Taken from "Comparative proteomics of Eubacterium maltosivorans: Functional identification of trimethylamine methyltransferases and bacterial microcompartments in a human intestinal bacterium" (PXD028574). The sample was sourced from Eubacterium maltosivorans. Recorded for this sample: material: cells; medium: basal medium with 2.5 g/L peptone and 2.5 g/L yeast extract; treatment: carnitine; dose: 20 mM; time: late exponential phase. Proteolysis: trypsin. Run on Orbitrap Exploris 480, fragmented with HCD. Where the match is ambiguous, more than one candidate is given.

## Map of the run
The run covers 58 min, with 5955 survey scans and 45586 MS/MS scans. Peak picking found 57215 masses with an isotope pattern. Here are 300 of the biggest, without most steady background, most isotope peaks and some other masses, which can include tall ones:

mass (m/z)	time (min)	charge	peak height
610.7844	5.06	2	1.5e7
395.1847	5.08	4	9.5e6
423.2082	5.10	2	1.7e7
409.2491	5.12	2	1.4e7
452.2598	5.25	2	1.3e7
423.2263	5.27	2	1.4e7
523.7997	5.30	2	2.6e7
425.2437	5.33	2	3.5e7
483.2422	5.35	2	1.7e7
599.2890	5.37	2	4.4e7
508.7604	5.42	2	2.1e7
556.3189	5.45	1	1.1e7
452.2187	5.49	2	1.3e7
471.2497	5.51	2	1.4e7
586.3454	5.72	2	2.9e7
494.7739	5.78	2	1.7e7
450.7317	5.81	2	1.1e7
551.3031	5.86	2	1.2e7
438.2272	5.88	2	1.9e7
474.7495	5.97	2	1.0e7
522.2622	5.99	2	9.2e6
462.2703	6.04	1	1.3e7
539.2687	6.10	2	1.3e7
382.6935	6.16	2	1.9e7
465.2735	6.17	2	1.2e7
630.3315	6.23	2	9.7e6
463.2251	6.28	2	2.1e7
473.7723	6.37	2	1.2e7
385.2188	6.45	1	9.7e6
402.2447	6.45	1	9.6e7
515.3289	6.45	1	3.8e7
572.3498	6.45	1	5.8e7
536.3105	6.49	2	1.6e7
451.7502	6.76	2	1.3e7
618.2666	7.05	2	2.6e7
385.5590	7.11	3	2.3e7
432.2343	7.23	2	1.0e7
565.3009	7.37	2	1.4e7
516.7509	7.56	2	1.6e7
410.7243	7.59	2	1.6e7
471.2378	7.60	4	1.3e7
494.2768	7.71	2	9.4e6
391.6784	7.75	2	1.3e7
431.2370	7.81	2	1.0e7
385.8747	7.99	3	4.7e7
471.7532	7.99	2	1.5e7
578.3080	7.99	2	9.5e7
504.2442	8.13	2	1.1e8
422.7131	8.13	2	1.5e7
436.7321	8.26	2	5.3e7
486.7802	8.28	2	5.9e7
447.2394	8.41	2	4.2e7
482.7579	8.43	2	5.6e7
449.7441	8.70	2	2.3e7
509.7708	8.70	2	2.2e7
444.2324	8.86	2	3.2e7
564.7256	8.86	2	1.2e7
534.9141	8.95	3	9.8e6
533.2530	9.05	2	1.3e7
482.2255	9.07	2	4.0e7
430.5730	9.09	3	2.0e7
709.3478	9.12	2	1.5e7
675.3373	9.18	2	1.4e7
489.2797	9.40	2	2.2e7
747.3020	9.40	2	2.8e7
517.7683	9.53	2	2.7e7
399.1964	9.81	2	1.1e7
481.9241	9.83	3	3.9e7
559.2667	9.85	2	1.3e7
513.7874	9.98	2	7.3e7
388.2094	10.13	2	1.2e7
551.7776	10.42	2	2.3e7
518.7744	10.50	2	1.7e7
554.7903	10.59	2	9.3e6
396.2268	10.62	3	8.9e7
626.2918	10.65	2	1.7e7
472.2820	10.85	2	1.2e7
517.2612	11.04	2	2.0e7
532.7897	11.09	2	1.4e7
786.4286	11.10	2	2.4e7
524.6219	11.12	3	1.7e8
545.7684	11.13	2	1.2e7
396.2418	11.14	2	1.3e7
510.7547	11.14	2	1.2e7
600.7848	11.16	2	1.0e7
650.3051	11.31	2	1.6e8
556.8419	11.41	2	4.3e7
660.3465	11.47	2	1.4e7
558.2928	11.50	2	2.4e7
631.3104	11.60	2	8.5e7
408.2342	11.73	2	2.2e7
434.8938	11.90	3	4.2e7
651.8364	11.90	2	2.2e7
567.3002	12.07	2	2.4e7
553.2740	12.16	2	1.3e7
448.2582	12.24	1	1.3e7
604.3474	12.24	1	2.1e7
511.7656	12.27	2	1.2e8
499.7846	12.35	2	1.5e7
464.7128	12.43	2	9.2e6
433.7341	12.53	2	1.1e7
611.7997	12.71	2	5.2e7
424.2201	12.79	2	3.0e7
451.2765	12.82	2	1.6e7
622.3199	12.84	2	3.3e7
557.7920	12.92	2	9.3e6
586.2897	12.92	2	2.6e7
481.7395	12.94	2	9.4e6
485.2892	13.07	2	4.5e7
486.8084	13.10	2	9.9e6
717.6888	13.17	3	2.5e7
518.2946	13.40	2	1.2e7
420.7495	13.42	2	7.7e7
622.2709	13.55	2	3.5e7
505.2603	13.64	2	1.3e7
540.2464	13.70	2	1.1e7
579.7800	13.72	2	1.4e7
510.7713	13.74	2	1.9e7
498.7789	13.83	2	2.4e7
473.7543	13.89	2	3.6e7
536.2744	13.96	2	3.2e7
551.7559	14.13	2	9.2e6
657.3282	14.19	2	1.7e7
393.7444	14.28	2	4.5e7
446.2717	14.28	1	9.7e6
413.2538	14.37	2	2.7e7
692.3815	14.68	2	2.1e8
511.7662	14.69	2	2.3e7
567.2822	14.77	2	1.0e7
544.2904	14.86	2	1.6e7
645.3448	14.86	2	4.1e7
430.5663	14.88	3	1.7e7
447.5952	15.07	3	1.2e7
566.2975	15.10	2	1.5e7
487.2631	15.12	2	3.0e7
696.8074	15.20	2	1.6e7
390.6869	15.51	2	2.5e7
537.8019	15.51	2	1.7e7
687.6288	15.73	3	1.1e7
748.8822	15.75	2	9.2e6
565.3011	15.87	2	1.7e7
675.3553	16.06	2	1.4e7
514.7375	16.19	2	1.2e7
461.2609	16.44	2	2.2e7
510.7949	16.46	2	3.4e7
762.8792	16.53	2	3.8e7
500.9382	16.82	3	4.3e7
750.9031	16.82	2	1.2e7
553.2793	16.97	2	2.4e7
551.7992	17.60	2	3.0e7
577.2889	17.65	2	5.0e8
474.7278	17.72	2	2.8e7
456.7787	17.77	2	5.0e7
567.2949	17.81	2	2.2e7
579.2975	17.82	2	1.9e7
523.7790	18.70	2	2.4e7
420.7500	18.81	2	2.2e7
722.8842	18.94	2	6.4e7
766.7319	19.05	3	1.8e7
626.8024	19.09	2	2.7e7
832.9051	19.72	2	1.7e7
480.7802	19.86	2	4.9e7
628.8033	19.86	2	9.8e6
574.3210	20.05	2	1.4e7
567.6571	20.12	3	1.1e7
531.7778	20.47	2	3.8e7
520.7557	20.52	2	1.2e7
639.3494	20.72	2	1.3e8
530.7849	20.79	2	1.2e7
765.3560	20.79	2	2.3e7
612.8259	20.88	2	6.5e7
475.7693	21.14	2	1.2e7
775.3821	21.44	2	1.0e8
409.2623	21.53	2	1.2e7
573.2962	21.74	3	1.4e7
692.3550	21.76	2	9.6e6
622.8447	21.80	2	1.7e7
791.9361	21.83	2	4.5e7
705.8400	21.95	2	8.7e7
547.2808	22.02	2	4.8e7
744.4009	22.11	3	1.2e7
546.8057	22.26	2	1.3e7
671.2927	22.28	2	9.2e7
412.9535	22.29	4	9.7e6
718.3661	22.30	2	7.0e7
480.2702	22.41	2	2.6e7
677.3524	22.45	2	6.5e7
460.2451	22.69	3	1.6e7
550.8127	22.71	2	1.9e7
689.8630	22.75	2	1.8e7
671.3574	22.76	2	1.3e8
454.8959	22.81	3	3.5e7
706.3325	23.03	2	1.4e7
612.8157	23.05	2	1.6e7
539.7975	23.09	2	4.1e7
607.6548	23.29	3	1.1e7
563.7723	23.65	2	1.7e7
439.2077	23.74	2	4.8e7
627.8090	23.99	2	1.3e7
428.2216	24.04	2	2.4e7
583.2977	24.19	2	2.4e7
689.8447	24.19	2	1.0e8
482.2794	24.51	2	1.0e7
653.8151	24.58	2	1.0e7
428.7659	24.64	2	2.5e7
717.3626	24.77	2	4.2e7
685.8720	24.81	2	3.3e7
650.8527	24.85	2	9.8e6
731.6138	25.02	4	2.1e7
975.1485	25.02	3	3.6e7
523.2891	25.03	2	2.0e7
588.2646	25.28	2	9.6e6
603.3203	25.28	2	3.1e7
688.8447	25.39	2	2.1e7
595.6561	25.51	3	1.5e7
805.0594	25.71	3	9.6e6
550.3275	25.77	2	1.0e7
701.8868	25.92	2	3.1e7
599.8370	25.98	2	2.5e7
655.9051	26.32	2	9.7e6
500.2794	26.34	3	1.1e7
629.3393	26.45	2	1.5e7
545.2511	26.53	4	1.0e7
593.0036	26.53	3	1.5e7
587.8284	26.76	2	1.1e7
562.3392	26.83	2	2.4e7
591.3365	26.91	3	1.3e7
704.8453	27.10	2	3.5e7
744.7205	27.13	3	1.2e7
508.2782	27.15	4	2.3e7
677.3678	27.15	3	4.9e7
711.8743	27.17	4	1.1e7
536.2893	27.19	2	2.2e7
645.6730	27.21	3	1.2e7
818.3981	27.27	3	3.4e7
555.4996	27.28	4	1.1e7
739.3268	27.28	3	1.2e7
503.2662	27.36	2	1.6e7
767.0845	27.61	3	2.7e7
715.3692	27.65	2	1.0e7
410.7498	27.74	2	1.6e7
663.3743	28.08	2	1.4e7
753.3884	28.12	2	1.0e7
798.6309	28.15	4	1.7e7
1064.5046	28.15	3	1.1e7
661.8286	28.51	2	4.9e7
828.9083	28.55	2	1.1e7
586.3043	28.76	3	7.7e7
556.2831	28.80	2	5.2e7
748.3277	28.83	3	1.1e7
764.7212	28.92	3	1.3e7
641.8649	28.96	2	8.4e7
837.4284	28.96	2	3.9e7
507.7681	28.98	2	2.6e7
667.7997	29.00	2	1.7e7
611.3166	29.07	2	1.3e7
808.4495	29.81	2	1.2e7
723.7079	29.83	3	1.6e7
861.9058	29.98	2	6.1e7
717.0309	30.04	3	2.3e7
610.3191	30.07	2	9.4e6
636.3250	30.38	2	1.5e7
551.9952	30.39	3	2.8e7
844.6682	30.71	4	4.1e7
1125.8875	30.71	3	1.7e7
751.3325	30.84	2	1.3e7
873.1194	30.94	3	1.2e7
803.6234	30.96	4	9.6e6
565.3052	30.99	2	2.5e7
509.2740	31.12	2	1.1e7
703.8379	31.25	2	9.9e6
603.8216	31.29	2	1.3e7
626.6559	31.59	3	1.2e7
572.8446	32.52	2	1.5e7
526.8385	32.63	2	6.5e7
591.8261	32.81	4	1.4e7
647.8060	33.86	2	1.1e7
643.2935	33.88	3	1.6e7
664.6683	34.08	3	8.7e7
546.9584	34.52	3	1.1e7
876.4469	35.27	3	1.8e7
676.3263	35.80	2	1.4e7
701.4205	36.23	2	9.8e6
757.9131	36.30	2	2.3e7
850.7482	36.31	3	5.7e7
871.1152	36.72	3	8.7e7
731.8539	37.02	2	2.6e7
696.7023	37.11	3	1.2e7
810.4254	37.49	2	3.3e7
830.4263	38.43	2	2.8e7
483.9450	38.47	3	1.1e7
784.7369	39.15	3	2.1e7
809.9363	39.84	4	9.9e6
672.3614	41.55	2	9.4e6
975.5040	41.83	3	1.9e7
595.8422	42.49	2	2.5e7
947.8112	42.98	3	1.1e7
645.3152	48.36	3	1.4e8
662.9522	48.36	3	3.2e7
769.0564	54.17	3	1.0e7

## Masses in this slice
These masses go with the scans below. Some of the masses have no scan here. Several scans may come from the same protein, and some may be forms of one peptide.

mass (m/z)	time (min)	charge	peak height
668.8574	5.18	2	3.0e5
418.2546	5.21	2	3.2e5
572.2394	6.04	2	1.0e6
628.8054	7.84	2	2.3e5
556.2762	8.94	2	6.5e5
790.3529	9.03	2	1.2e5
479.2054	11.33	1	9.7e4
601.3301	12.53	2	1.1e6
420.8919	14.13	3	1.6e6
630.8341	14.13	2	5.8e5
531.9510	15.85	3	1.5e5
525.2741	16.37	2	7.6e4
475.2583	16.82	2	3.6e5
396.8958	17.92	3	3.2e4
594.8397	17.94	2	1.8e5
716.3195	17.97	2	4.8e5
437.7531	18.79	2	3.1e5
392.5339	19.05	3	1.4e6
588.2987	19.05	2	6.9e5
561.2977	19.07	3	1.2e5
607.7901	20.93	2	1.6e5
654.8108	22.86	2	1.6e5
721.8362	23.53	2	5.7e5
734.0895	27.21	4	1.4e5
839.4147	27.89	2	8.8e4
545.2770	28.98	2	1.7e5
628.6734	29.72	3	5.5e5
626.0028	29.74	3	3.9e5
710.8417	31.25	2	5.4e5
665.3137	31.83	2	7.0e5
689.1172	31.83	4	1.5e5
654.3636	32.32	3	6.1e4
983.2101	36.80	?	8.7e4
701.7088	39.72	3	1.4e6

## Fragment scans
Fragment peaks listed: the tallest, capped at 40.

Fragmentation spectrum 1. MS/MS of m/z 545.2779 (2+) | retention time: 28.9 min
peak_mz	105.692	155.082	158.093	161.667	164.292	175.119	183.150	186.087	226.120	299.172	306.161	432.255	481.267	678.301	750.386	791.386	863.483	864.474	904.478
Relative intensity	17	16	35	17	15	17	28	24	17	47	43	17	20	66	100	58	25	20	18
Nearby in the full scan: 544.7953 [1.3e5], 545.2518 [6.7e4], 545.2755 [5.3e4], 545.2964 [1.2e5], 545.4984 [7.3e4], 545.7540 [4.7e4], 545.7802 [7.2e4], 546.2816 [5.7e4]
Peptide candidates:
#1 NALIWADMR - 99%
From: Xylulose kinase (xylB, A0A4P9C467)
Annotation:
175.119	y1
306.161	y2
678.301	y5
791.386	y6
904.478	y7
186.087	b2
299.172	b3
158.093	a2

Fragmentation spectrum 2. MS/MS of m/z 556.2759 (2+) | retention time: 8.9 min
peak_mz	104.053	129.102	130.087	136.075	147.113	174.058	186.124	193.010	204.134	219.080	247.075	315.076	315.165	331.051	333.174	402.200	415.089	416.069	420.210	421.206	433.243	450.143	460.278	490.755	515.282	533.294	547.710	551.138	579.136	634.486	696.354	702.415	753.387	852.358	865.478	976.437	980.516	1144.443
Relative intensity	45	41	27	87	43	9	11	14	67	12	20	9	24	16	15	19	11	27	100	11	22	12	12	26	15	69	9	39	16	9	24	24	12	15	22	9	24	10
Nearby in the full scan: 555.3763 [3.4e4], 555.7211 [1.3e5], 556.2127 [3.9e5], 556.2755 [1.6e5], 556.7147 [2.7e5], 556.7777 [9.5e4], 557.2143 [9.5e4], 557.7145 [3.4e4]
Peptide candidates:
#1 MDYNKEALK - 99%
From: NAD-dependent malic enzyme (CPZ25_001580, A0A4P9C439)
Annotation:
147.113	y1
460.278	y4
702.415	y6
865.478	y7
433.243	y7++
980.516	y8
490.755	y8++
247.075	b2
852.358	b7
129.102	y1-H2O
130.087	y1-NH3
219.080	a2
104.053	M immonium
136.075	Y immonium

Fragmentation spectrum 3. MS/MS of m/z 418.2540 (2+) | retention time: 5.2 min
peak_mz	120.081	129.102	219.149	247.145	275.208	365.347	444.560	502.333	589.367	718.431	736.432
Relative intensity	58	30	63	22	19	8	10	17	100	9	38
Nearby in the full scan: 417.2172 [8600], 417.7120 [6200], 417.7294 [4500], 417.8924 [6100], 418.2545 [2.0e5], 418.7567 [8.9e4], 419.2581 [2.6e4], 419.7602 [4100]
Peptide candidates:
#1 VFSGAVKK - 99%
From: Aspartate--tRNA ligase (aspS, A0A4P9CEJ2)
Annotation:
275.208	y2
502.333	y5
589.367	y6
736.432	y7
247.145	b2
129.102	y1-H2O
718.431	y7-H2O
219.149	a2
120.081	F immonium

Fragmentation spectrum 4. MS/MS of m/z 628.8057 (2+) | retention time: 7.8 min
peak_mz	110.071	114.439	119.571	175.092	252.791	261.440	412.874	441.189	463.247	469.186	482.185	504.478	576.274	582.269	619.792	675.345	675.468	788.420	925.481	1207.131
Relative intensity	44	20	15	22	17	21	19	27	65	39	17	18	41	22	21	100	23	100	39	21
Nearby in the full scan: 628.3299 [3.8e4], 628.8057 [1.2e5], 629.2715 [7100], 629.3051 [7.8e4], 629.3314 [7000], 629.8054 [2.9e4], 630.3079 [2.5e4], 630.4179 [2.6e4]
Peptide candidates:
#1 MAEHLVSQGER - 90%
From: UPF0210 protein CPZ25_004970 (CPZ25_004970, A0A2A5T9U1)
Annotation:
576.274	y5
675.345	y6
788.420	y7
925.481	y8
463.247	y8++
469.186	b4
582.269	b5
175.092	a2
441.189	a4
619.792	parent-H2O++
110.071	H immonium

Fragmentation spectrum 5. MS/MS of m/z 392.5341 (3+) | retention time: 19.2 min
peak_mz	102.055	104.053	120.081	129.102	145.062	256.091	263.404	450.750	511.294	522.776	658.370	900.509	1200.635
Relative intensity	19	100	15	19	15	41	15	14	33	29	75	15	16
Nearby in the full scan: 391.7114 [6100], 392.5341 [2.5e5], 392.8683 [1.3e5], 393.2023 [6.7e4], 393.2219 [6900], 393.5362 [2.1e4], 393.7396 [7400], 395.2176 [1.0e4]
Peptide candidates:
#1 MGSEIFHNLK - 90%
From: Enolase (eno, A0A4P9C965)
Annotation:
511.294	y4
658.370	y5
900.509	y7
450.750	y7++
522.776	y9++
129.102	y1-H2O
145.062	internal GS
102.055	E immonium
104.053	M immonium
120.081	F immonium

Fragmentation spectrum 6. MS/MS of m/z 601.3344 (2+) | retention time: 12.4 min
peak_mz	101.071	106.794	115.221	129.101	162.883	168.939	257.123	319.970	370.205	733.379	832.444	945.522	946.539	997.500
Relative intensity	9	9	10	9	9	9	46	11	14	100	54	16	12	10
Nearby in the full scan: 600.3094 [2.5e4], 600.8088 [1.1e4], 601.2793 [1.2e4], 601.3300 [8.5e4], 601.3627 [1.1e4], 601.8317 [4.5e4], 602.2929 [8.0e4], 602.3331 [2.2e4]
Peptide candidates:
#1 AGQLVGTTVAER - 90%
From: UPF0210 protein CPZ25_004970 (CPZ25_004970, A0A2A5T9U1)
Annotation:
733.379	y7
832.444	y8
945.522	y9
257.123	b3
370.205	b4
101.071	a2

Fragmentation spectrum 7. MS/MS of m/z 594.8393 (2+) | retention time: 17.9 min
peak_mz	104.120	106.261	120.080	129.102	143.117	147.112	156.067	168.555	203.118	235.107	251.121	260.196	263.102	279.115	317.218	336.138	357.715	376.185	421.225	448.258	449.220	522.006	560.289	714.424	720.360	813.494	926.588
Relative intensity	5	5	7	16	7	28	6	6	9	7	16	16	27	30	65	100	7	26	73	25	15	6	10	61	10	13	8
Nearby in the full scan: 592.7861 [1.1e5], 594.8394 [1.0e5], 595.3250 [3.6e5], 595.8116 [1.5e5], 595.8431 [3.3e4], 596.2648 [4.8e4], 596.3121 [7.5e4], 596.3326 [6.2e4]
Peptide candidates:
#1 DFLVPSRVQK - 90%
From: Aspartate--tRNA ligase (aspS, A0A4P9CEJ2)
Annotation:
147.112	y1
714.424	y6
357.715	y6++
813.494	y7
263.102	b2
376.185	b3
129.102	y1-H2O
235.107	a2
120.080	F immonium

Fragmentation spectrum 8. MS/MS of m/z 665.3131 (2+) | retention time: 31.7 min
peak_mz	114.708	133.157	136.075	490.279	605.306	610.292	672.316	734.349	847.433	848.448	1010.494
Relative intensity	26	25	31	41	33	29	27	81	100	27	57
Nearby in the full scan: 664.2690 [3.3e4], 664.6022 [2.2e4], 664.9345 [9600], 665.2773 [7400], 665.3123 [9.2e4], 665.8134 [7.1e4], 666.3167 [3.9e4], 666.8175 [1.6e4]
Peptide candidates:
#1 MSTYIEDIMAR - 99%
From: Enolase (eno, A0A4P9C965)
Annotation:
490.279	y4
605.306	y5
734.349	y6
847.433	y7
1010.494	y8
136.075	Y immonium

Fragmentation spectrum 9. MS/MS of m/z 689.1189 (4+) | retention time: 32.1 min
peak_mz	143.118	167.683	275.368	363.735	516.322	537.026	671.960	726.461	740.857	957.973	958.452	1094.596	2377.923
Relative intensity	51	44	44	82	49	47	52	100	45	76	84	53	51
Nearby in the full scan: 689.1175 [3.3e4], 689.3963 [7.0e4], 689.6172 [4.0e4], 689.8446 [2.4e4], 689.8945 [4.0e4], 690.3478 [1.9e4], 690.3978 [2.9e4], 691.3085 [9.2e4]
Peptide candidates:
#1 MAEHLVSQGERIETEFGIPIVNKR - 60%
From: UPF0210 protein CPZ25_004970 (CPZ25_004970, A0A2A5T9U1), if the peptide is right
Annotation:
516.322	y4
726.461	y6
363.735	y6++
740.857	b13++
957.973	b17++

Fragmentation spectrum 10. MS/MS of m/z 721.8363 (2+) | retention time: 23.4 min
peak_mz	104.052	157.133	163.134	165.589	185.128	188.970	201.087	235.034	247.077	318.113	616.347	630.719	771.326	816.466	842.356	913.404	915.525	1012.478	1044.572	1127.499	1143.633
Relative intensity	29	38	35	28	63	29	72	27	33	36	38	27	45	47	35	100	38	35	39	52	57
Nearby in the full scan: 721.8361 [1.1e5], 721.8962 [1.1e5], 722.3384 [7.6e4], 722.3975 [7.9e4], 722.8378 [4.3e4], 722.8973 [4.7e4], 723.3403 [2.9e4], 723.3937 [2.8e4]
Peptide candidates:
#1 LAMDVAASEMYNK - 99%
From: Enolase (eno, A0A4P9C965)
Annotation:
771.326	y6
842.356	y7
913.404	y8
1012.478	y9
1127.499	y10
185.128	b2
157.133	a2
104.052	M immonium

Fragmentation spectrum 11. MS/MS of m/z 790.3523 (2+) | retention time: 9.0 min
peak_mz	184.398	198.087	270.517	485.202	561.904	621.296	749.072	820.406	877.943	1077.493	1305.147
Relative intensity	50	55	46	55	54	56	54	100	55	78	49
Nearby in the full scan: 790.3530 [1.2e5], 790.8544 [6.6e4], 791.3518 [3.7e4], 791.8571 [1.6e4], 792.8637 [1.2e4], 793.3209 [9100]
Peptide candidates:
#1 ASGASEQEAQSMAGQK - 60%
From: KR domain-containing protein (CPZ25_008410, A0A4P9C9J1), if the peptide is right
Annotation:
621.296	y6
820.406	y8
1077.493	y10
198.087	b3-H2O
485.202	b6-H2O

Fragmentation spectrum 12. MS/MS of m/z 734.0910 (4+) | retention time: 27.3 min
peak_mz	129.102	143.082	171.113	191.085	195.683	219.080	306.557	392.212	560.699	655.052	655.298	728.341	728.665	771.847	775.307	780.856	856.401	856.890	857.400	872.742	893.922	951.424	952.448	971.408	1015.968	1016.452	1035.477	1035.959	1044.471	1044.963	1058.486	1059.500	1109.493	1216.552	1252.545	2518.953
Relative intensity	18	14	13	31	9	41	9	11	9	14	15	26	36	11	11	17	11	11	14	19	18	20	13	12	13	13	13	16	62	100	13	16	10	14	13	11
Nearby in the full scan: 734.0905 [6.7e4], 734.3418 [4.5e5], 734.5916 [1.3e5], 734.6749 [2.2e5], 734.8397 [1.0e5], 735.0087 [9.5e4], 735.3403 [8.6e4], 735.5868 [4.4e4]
Peptide candidates:
#1 SMVPSGASTGAFEAVELRDGDDSRYMGK - 60%
From: Enolase (eno, A0A4P9C965), if the peptide is right
Annotation:
856.401	y7
971.408	y8
1058.486	y19++
1216.552	y23++
872.742	y25+++
219.080	b2
129.102	y1-H2O
191.085	a2

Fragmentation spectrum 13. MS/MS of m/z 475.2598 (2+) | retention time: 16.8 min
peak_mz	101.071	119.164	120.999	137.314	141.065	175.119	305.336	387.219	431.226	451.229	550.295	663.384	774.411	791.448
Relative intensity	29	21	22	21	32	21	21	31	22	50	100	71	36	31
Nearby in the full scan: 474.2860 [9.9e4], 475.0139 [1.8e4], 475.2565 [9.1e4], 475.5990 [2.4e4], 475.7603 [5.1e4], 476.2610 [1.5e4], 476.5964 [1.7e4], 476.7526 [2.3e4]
Peptide candidates:
#1 GTQIVFER - 99%
From: HTH gntR-type domain-containing protein (CPZ25_016770, A0A4V1GMD5)
Annotation:
175.119	y1
451.229	y3
550.295	y4
663.384	y5
791.448	y6
774.411	y6-NH3
387.219	y6-H2O++
141.065	b2-H2O
101.071	Q immonium

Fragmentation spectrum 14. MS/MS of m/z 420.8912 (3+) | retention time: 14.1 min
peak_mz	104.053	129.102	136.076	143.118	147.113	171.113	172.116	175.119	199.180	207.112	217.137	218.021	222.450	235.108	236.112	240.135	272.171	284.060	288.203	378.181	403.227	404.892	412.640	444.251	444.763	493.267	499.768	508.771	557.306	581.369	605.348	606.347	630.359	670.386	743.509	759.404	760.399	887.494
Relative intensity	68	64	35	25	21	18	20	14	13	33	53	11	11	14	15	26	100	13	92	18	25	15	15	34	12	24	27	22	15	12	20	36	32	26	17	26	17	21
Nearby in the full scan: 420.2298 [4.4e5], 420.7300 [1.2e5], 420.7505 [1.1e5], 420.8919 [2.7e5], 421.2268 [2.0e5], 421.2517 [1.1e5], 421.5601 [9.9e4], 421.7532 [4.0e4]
Peptide candidates:
#1 MIEKENLDIR - 99%
From: UPF0210 protein CPZ25_004970 (CPZ25_004970, A0A2A5T9U1)
Annotation:
175.119	y1
288.203	y2
403.227	y3
630.359	y5
759.404	y6
887.494	y7
444.251	y7++
508.771	y8++
499.768	y8-H2O++
217.137	a2
104.053	M immonium

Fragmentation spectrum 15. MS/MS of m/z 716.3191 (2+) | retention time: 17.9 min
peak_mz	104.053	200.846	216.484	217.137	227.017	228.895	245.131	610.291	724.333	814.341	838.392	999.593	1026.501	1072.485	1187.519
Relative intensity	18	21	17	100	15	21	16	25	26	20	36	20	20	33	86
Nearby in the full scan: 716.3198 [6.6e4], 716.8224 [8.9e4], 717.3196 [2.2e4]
Peptide candidates:
#1 MIDSFNNSYGQR - 90%
From: L-fuculose-phosphate aldolase (CPZ25_015165, A0A4P9CCL3)
Annotation:
610.291	y5
724.333	y6
838.392	y7
1072.485	y9
1187.519	y10
245.131	b2
217.137	a2
104.053	M immonium

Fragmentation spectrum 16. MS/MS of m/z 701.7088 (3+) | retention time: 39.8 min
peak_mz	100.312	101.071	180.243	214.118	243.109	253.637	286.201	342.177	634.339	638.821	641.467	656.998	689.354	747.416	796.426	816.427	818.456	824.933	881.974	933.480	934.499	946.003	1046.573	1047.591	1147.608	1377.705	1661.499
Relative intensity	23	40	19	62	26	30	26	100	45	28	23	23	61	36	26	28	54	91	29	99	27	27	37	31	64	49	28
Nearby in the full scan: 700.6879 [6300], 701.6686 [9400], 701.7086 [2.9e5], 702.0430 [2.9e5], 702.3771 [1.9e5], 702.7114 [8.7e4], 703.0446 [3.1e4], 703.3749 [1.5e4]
Peptide candidates:
#1 VNQIGTLTETLDAIEMAKR - 99%
From: Enolase (eno, A0A4P9C965)
Annotation:
634.339	y5
747.416	y6
818.456	y7
933.480	y8
1046.573	y9
1147.608	y10
1377.705	y12
689.354	y12++
796.426	y14++
824.933	y15++
214.118	b2
342.177	b3
816.427	y15-NH3++
243.109	internal NQ
101.071	Q immonium

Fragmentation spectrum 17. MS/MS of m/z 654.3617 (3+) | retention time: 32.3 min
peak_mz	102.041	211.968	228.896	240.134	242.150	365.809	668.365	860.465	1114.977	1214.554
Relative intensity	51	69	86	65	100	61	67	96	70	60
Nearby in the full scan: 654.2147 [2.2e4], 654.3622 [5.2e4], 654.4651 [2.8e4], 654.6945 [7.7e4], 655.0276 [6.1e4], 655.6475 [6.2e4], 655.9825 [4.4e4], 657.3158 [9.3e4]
Peptide candidates:
#1 IQLVGDDLFVTNTERLK - 60%
From: Enolase (eno, A0A4P9C965), if the peptide is right
Annotation:
668.365	y11++
860.465	y15++
242.150	b2

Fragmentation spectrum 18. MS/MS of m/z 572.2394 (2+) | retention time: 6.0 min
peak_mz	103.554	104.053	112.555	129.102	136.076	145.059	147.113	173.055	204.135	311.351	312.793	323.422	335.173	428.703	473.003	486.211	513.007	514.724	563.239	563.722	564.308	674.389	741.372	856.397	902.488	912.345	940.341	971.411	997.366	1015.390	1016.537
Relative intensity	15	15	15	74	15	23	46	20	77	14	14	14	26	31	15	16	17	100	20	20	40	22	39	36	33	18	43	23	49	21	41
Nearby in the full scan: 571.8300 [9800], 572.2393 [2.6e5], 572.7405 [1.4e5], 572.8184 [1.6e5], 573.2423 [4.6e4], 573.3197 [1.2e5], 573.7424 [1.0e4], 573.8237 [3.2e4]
Peptide candidates:
#1 DGDDSRYMGK - 99%
From: Enolase (eno, A0A4P9C965)
Annotation:
147.113	y1
204.135	y2
335.173	y3
741.372	y6
856.397	y7
428.703	y7++
971.411	y8
486.211	y8++
514.724	y9++
173.055	b2
940.341	b8
997.366	b9
129.102	y1-H2O
145.059	a2
912.345	a8
563.239	parent-H2O++
563.722	parent-NH3++
104.053	M immonium
136.076	Y immonium

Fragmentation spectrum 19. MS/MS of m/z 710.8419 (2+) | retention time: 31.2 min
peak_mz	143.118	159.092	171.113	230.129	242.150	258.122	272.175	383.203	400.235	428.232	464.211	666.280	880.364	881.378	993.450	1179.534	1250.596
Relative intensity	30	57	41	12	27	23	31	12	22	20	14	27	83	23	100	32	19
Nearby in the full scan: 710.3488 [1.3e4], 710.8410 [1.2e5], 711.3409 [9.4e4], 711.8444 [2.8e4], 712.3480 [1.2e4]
Peptide candidates:
#1 GLAWIDVSDGEMK - 99%
From: Aspartate--tRNA ligase (aspS, A0A4P9CEJ2)
Annotation:
464.211	y4
666.280	y6
880.364	y8
993.450	y9
1179.534	y10
1250.596	y11
171.113	b2
242.150	b3
428.232	b4
143.118	a2
400.235	a4
230.129	internal AW-CO
258.122	internal AW
159.092	W immonium

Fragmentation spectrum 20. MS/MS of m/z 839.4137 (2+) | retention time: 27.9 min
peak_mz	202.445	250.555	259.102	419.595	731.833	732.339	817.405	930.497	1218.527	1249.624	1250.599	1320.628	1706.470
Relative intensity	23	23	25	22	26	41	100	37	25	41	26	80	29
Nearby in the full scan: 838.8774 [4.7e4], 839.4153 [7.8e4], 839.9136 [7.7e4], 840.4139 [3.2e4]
Peptide candidates:
#1 SGNVAGDFLPSESELR - 90%
From: HTH gntR-type domain-containing protein (CPZ25_016770, A0A4V1GMD5)
Annotation:
817.405	y7
930.497	y8
1249.624	y11
1320.628	y12
259.102	b3

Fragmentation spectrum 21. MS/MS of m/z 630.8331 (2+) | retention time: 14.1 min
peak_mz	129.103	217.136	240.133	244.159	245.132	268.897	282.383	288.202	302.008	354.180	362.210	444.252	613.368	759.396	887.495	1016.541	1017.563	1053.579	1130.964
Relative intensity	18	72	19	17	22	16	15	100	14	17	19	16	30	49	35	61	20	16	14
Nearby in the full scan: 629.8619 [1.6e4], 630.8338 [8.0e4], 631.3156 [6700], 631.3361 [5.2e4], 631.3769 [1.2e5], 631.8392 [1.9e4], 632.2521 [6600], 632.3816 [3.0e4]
The same neutral mass as scan 14, in a different charge state and at about the same time. Shared peaks include scan 14's y2, y6, y7 and y7++.
Peptide candidates:
#1 MIEKENLDIR - 90%
From: UPF0210 protein CPZ25_004970 (CPZ25_004970, A0A2A5T9U1)
Annotation:
288.202	y2
759.396	y6
887.495	y7
444.252	y7++
1016.541	y8
245.132	b2
217.136	a2

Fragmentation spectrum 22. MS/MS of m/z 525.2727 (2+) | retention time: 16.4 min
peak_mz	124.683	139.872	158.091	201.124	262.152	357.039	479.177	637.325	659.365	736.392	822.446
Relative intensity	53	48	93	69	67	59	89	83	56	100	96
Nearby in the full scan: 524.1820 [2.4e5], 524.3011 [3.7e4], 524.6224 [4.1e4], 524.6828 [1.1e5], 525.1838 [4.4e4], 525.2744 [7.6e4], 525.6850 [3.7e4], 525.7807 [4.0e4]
Peptide candidates:
#1 NAQVIFDSR - 90%
From: HTH gntR-type domain-containing protein (CPZ25_016770, A0A4V1GMD5)
Annotation:
262.152	y2
637.325	y5
736.392	y6
158.091	a2

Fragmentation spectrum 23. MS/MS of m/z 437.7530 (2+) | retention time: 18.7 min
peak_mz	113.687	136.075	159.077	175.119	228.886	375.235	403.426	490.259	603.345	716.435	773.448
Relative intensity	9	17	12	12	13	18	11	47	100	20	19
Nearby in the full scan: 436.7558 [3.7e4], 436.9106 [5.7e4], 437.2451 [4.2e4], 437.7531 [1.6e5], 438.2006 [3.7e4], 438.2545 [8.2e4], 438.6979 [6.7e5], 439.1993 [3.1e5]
Peptide candidates:
#1 TGIIDISR - 95%
From: NAD-dependent malic enzyme (CPZ25_001580, A0A4P9C439)
Annotation:
175.119	y1
375.235	y3
490.259	y4
603.345	y5
716.435	y6
773.448	y7
159.077	b2

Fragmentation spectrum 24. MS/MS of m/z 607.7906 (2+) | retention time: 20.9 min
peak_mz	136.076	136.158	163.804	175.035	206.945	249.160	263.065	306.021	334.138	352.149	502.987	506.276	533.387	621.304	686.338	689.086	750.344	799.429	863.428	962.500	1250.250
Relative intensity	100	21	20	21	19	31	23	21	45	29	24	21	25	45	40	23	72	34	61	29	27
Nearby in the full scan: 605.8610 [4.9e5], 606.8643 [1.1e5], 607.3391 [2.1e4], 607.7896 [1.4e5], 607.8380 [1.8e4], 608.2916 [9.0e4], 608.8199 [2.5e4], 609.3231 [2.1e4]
Peptide candidates:
#1 STYIEDIM(ox)AR - 90%
From: Enolase (eno, A0A4P9C965)
Annotation:
506.276	y4
621.304	y5
750.344	y6
863.428	y7
352.149	b3
799.429	y7-CH4SO
334.138	b3-H2O
136.076	Y immonium

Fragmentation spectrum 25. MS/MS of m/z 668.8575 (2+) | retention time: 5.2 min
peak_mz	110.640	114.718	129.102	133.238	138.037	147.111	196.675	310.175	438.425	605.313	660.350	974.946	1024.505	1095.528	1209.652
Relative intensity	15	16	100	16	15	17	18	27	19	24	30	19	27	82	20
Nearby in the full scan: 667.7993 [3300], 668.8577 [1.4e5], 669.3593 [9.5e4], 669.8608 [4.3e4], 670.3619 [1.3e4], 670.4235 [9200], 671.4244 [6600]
Peptide candidates:
#1 KIAENKEDVYK - 90%
From: NAD-dependent malic enzyme (CPZ25_001580, A0A4P9C439)
Annotation:
147.111	y1
310.175	y2
1024.505	y8
1095.528	y9
129.102	y1-H2O
660.350	parent-NH3++

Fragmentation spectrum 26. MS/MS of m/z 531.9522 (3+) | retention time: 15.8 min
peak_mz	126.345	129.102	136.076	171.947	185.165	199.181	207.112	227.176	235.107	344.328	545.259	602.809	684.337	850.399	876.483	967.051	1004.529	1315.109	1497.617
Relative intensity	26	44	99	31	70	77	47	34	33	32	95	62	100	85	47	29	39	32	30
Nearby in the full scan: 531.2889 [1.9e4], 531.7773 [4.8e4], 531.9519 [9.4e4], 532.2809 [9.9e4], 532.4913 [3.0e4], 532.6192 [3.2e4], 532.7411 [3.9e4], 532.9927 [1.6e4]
Peptide candidates:
#1 LLYAEQTEEIKEK - 90%
From: HTH gntR-type domain-containing protein (CPZ25_016770, A0A4V1GMD5)
Annotation:
1004.529	y8
602.809	y10++
684.337	y11++
227.176	b2
129.102	y1-H2O
199.181	a2
207.112	internal YA-CO
235.107	internal YA
136.076	Y immonium

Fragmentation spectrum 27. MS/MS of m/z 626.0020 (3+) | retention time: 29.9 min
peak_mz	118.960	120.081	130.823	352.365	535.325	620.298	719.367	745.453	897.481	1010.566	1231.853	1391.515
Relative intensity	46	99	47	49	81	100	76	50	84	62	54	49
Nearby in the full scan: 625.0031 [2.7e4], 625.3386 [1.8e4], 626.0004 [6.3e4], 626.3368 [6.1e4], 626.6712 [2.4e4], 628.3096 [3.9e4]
Peptide candidates:
#1 RIQLVGDDLFVTNTER - 90%
From: Enolase (eno, A0A4P9C965)
Annotation:
620.298	y5
719.367	y6
897.481	b8
1010.566	b9
120.081	F immonium

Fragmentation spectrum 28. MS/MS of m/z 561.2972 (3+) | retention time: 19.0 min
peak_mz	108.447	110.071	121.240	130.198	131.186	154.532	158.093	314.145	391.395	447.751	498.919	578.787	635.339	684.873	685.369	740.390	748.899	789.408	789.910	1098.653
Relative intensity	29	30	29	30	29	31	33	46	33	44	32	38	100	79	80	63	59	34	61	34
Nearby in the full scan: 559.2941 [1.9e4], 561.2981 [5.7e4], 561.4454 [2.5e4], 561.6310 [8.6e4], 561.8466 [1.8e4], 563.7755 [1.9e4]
Peptide candidates:
#1 NAQVIFDSRLPEHR - 90%
From: HTH gntR-type domain-containing protein (CPZ25_016770, A0A4V1GMD5)
Annotation:
447.751	y7++
578.787	y9++
635.339	y10++
684.873	y11++
748.899	y12++
314.145	b3
740.390	y12-NH3++
158.093	a2
110.071	H immonium
685.369	y11++ isotope

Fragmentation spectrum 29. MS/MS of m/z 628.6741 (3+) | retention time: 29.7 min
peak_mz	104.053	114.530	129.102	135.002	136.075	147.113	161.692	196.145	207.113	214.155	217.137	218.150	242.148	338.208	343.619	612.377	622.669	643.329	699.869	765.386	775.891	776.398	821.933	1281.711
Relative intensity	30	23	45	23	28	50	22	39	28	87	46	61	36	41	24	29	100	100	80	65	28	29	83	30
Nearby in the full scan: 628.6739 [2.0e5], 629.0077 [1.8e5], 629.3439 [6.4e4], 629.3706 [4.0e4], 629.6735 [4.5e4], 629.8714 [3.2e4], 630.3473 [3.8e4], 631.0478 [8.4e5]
Peptide candidates:
#1 QILMISGVDRYYQVAK - 90%
From: Aspartate--tRNA ligase (aspS, A0A4P9CEJ2)
Annotation:
147.113	y1
218.150	y2
643.329	y11++
699.869	y12++
765.386	y13++
821.933	y14++
242.148	b2
129.102	y1-H2O
338.208	b3-NH3
775.891	b13-NH3++
214.155	a2
622.669	parent-H2O+++
104.053	M immonium
136.075	Y immonium
776.398	b13-NH3++ isotope

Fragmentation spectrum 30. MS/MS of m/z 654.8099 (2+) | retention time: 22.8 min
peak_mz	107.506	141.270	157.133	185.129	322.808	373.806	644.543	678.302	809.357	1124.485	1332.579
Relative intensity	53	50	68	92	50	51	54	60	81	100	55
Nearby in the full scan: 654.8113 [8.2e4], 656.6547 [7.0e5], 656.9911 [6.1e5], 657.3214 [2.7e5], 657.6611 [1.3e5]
Peptide candidates:
#1 IASDIMWESEK - 90%
From: HTH gntR-type domain-containing protein (CPZ25_016770, A0A4V1GMD5)
Annotation:
678.302	y5
809.357	y6
1124.485	y9
185.129	b2
157.133	a2

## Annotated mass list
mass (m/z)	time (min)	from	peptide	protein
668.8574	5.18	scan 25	KIAENKEDVYK	NAD-dependent malic enzyme (A0A4P9C439)
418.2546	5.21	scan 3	VFSGAVKK	aspS
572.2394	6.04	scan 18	DGDDSRYMGK	eno
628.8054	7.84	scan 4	MAEHLVSQGER	UPF0210 protein CPZ25_004970 (A0A2A5T9U1)
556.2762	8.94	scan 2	MDYNKEALK	NAD-dependent malic enzyme (A0A4P9C439)
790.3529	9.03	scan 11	ASGASEQEAQSMAGQK (uncertain)	KR domain-containing protein (A0A4P9C9J1), if the peptide is right
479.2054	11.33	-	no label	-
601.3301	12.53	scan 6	AGQLVGTTVAER	UPF0210 protein CPZ25_004970 (A0A2A5T9U1)
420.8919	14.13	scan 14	MIEKENLDIR	UPF0210 protein CPZ25_004970 (A0A2A5T9U1)
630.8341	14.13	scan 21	MIEKENLDIR	UPF0210 protein CPZ25_004970 (A0A2A5T9U1)
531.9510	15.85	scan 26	LLYAEQTEEIKEK	HTH gntR-type domain-containing protein (A0A4V1GMD5)
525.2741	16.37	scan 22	NAQVIFDSR	HTH gntR-type domain-containing protein (A0A4V1GMD5)
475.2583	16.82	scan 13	GTQIVFER	HTH gntR-type domain-containing protein (A0A4V1GMD5)
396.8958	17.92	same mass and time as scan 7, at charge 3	DFLVPSRVQK	aspS
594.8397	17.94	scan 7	DFLVPSRVQK	aspS
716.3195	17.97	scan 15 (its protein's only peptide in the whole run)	MIDSFNNSYGQR	L-fuculose-phosphate aldolase (A0A4P9CCL3) (rests on one peptide)
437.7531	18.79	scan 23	TGIIDISR	NAD-dependent malic enzyme (A0A4P9C439)
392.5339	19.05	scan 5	MGSEIFHNLK	eno
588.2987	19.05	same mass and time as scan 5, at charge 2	MGSEIFHNLK	eno
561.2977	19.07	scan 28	NAQVIFDSRLPEHR	HTH gntR-type domain-containing protein (A0A4V1GMD5)
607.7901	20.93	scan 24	STYIEDIM(ox)AR	eno
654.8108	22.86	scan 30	IASDIMWESEK	HTH gntR-type domain-containing protein (A0A4V1GMD5)
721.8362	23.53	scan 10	LAMDVAASEMYNK	eno
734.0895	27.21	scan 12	SMVPSGASTGAFEAVELRDGDDSRYMGK (uncertain)	eno, if the peptide is right
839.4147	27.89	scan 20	SGNVAGDFLPSESELR	HTH gntR-type domain-containing protein (A0A4V1GMD5)
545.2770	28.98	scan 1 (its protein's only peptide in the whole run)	NALIWADMR	xylB (rests on one peptide)
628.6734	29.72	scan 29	QILMISGVDRYYQVAK	aspS
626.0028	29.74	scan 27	RIQLVGDDLFVTNTER	eno
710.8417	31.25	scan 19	GLAWIDVSDGEMK	aspS
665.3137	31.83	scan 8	MSTYIEDIMAR	eno
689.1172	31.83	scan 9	MAEHLVSQGERIETEFGIPIVNKR (uncertain)	UPF0210 protein CPZ25_004970 (A0A2A5T9U1), if the peptide is right
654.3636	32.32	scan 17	IQLVGDDLFVTNTERLK (uncertain)	eno, if the peptide is right
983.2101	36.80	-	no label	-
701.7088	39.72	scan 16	VNQIGTLTETLDAIEMAKR	eno

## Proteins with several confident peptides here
- Scans 2, 23 and 25: 3 peptides of NAD-dependent malic enzyme (CPZ25_001580, A0A4P9C439). These scans cover residues 1-9, 46-56 and 217-224 of its 387 residues.
- Scans 3, 7, 19 and 29: 4 peptides of Aspartate--tRNA ligase (aspS, A0A4P9CEJ2). These scans cover residues 182-191, 206-221, 314-321 and 356-368 of its 591 residues.
- Scans 4, 6, 14 and 21: 3 peptides of UPF0210 protein CPZ25_004970 (CPZ25_004970, A0A2A5T9U1). These scans cover residues 13-22, 52-62 and 253-264 of its 452 residues. Scan 9 may belong here too.
- Scans 5, 8, 10, 16, 18, 24 and 27: 7 peptides of Enolase (eno, A0A4P9C965). These scans cover residues 1-11, 54-63, 181-190, 239-251, 308-323 and 340-358 of its 431 residues. Scans 12 and 17 may belong here too.
- Scans 13, 20, 22, 26, 28 and 30: 6 peptides of HTH gntR-type domain-containing protein (CPZ25_016770, A0A4V1GMD5). These scans cover residues 81-94, 274-300, 330-337 and 483-495 of its 497 residues.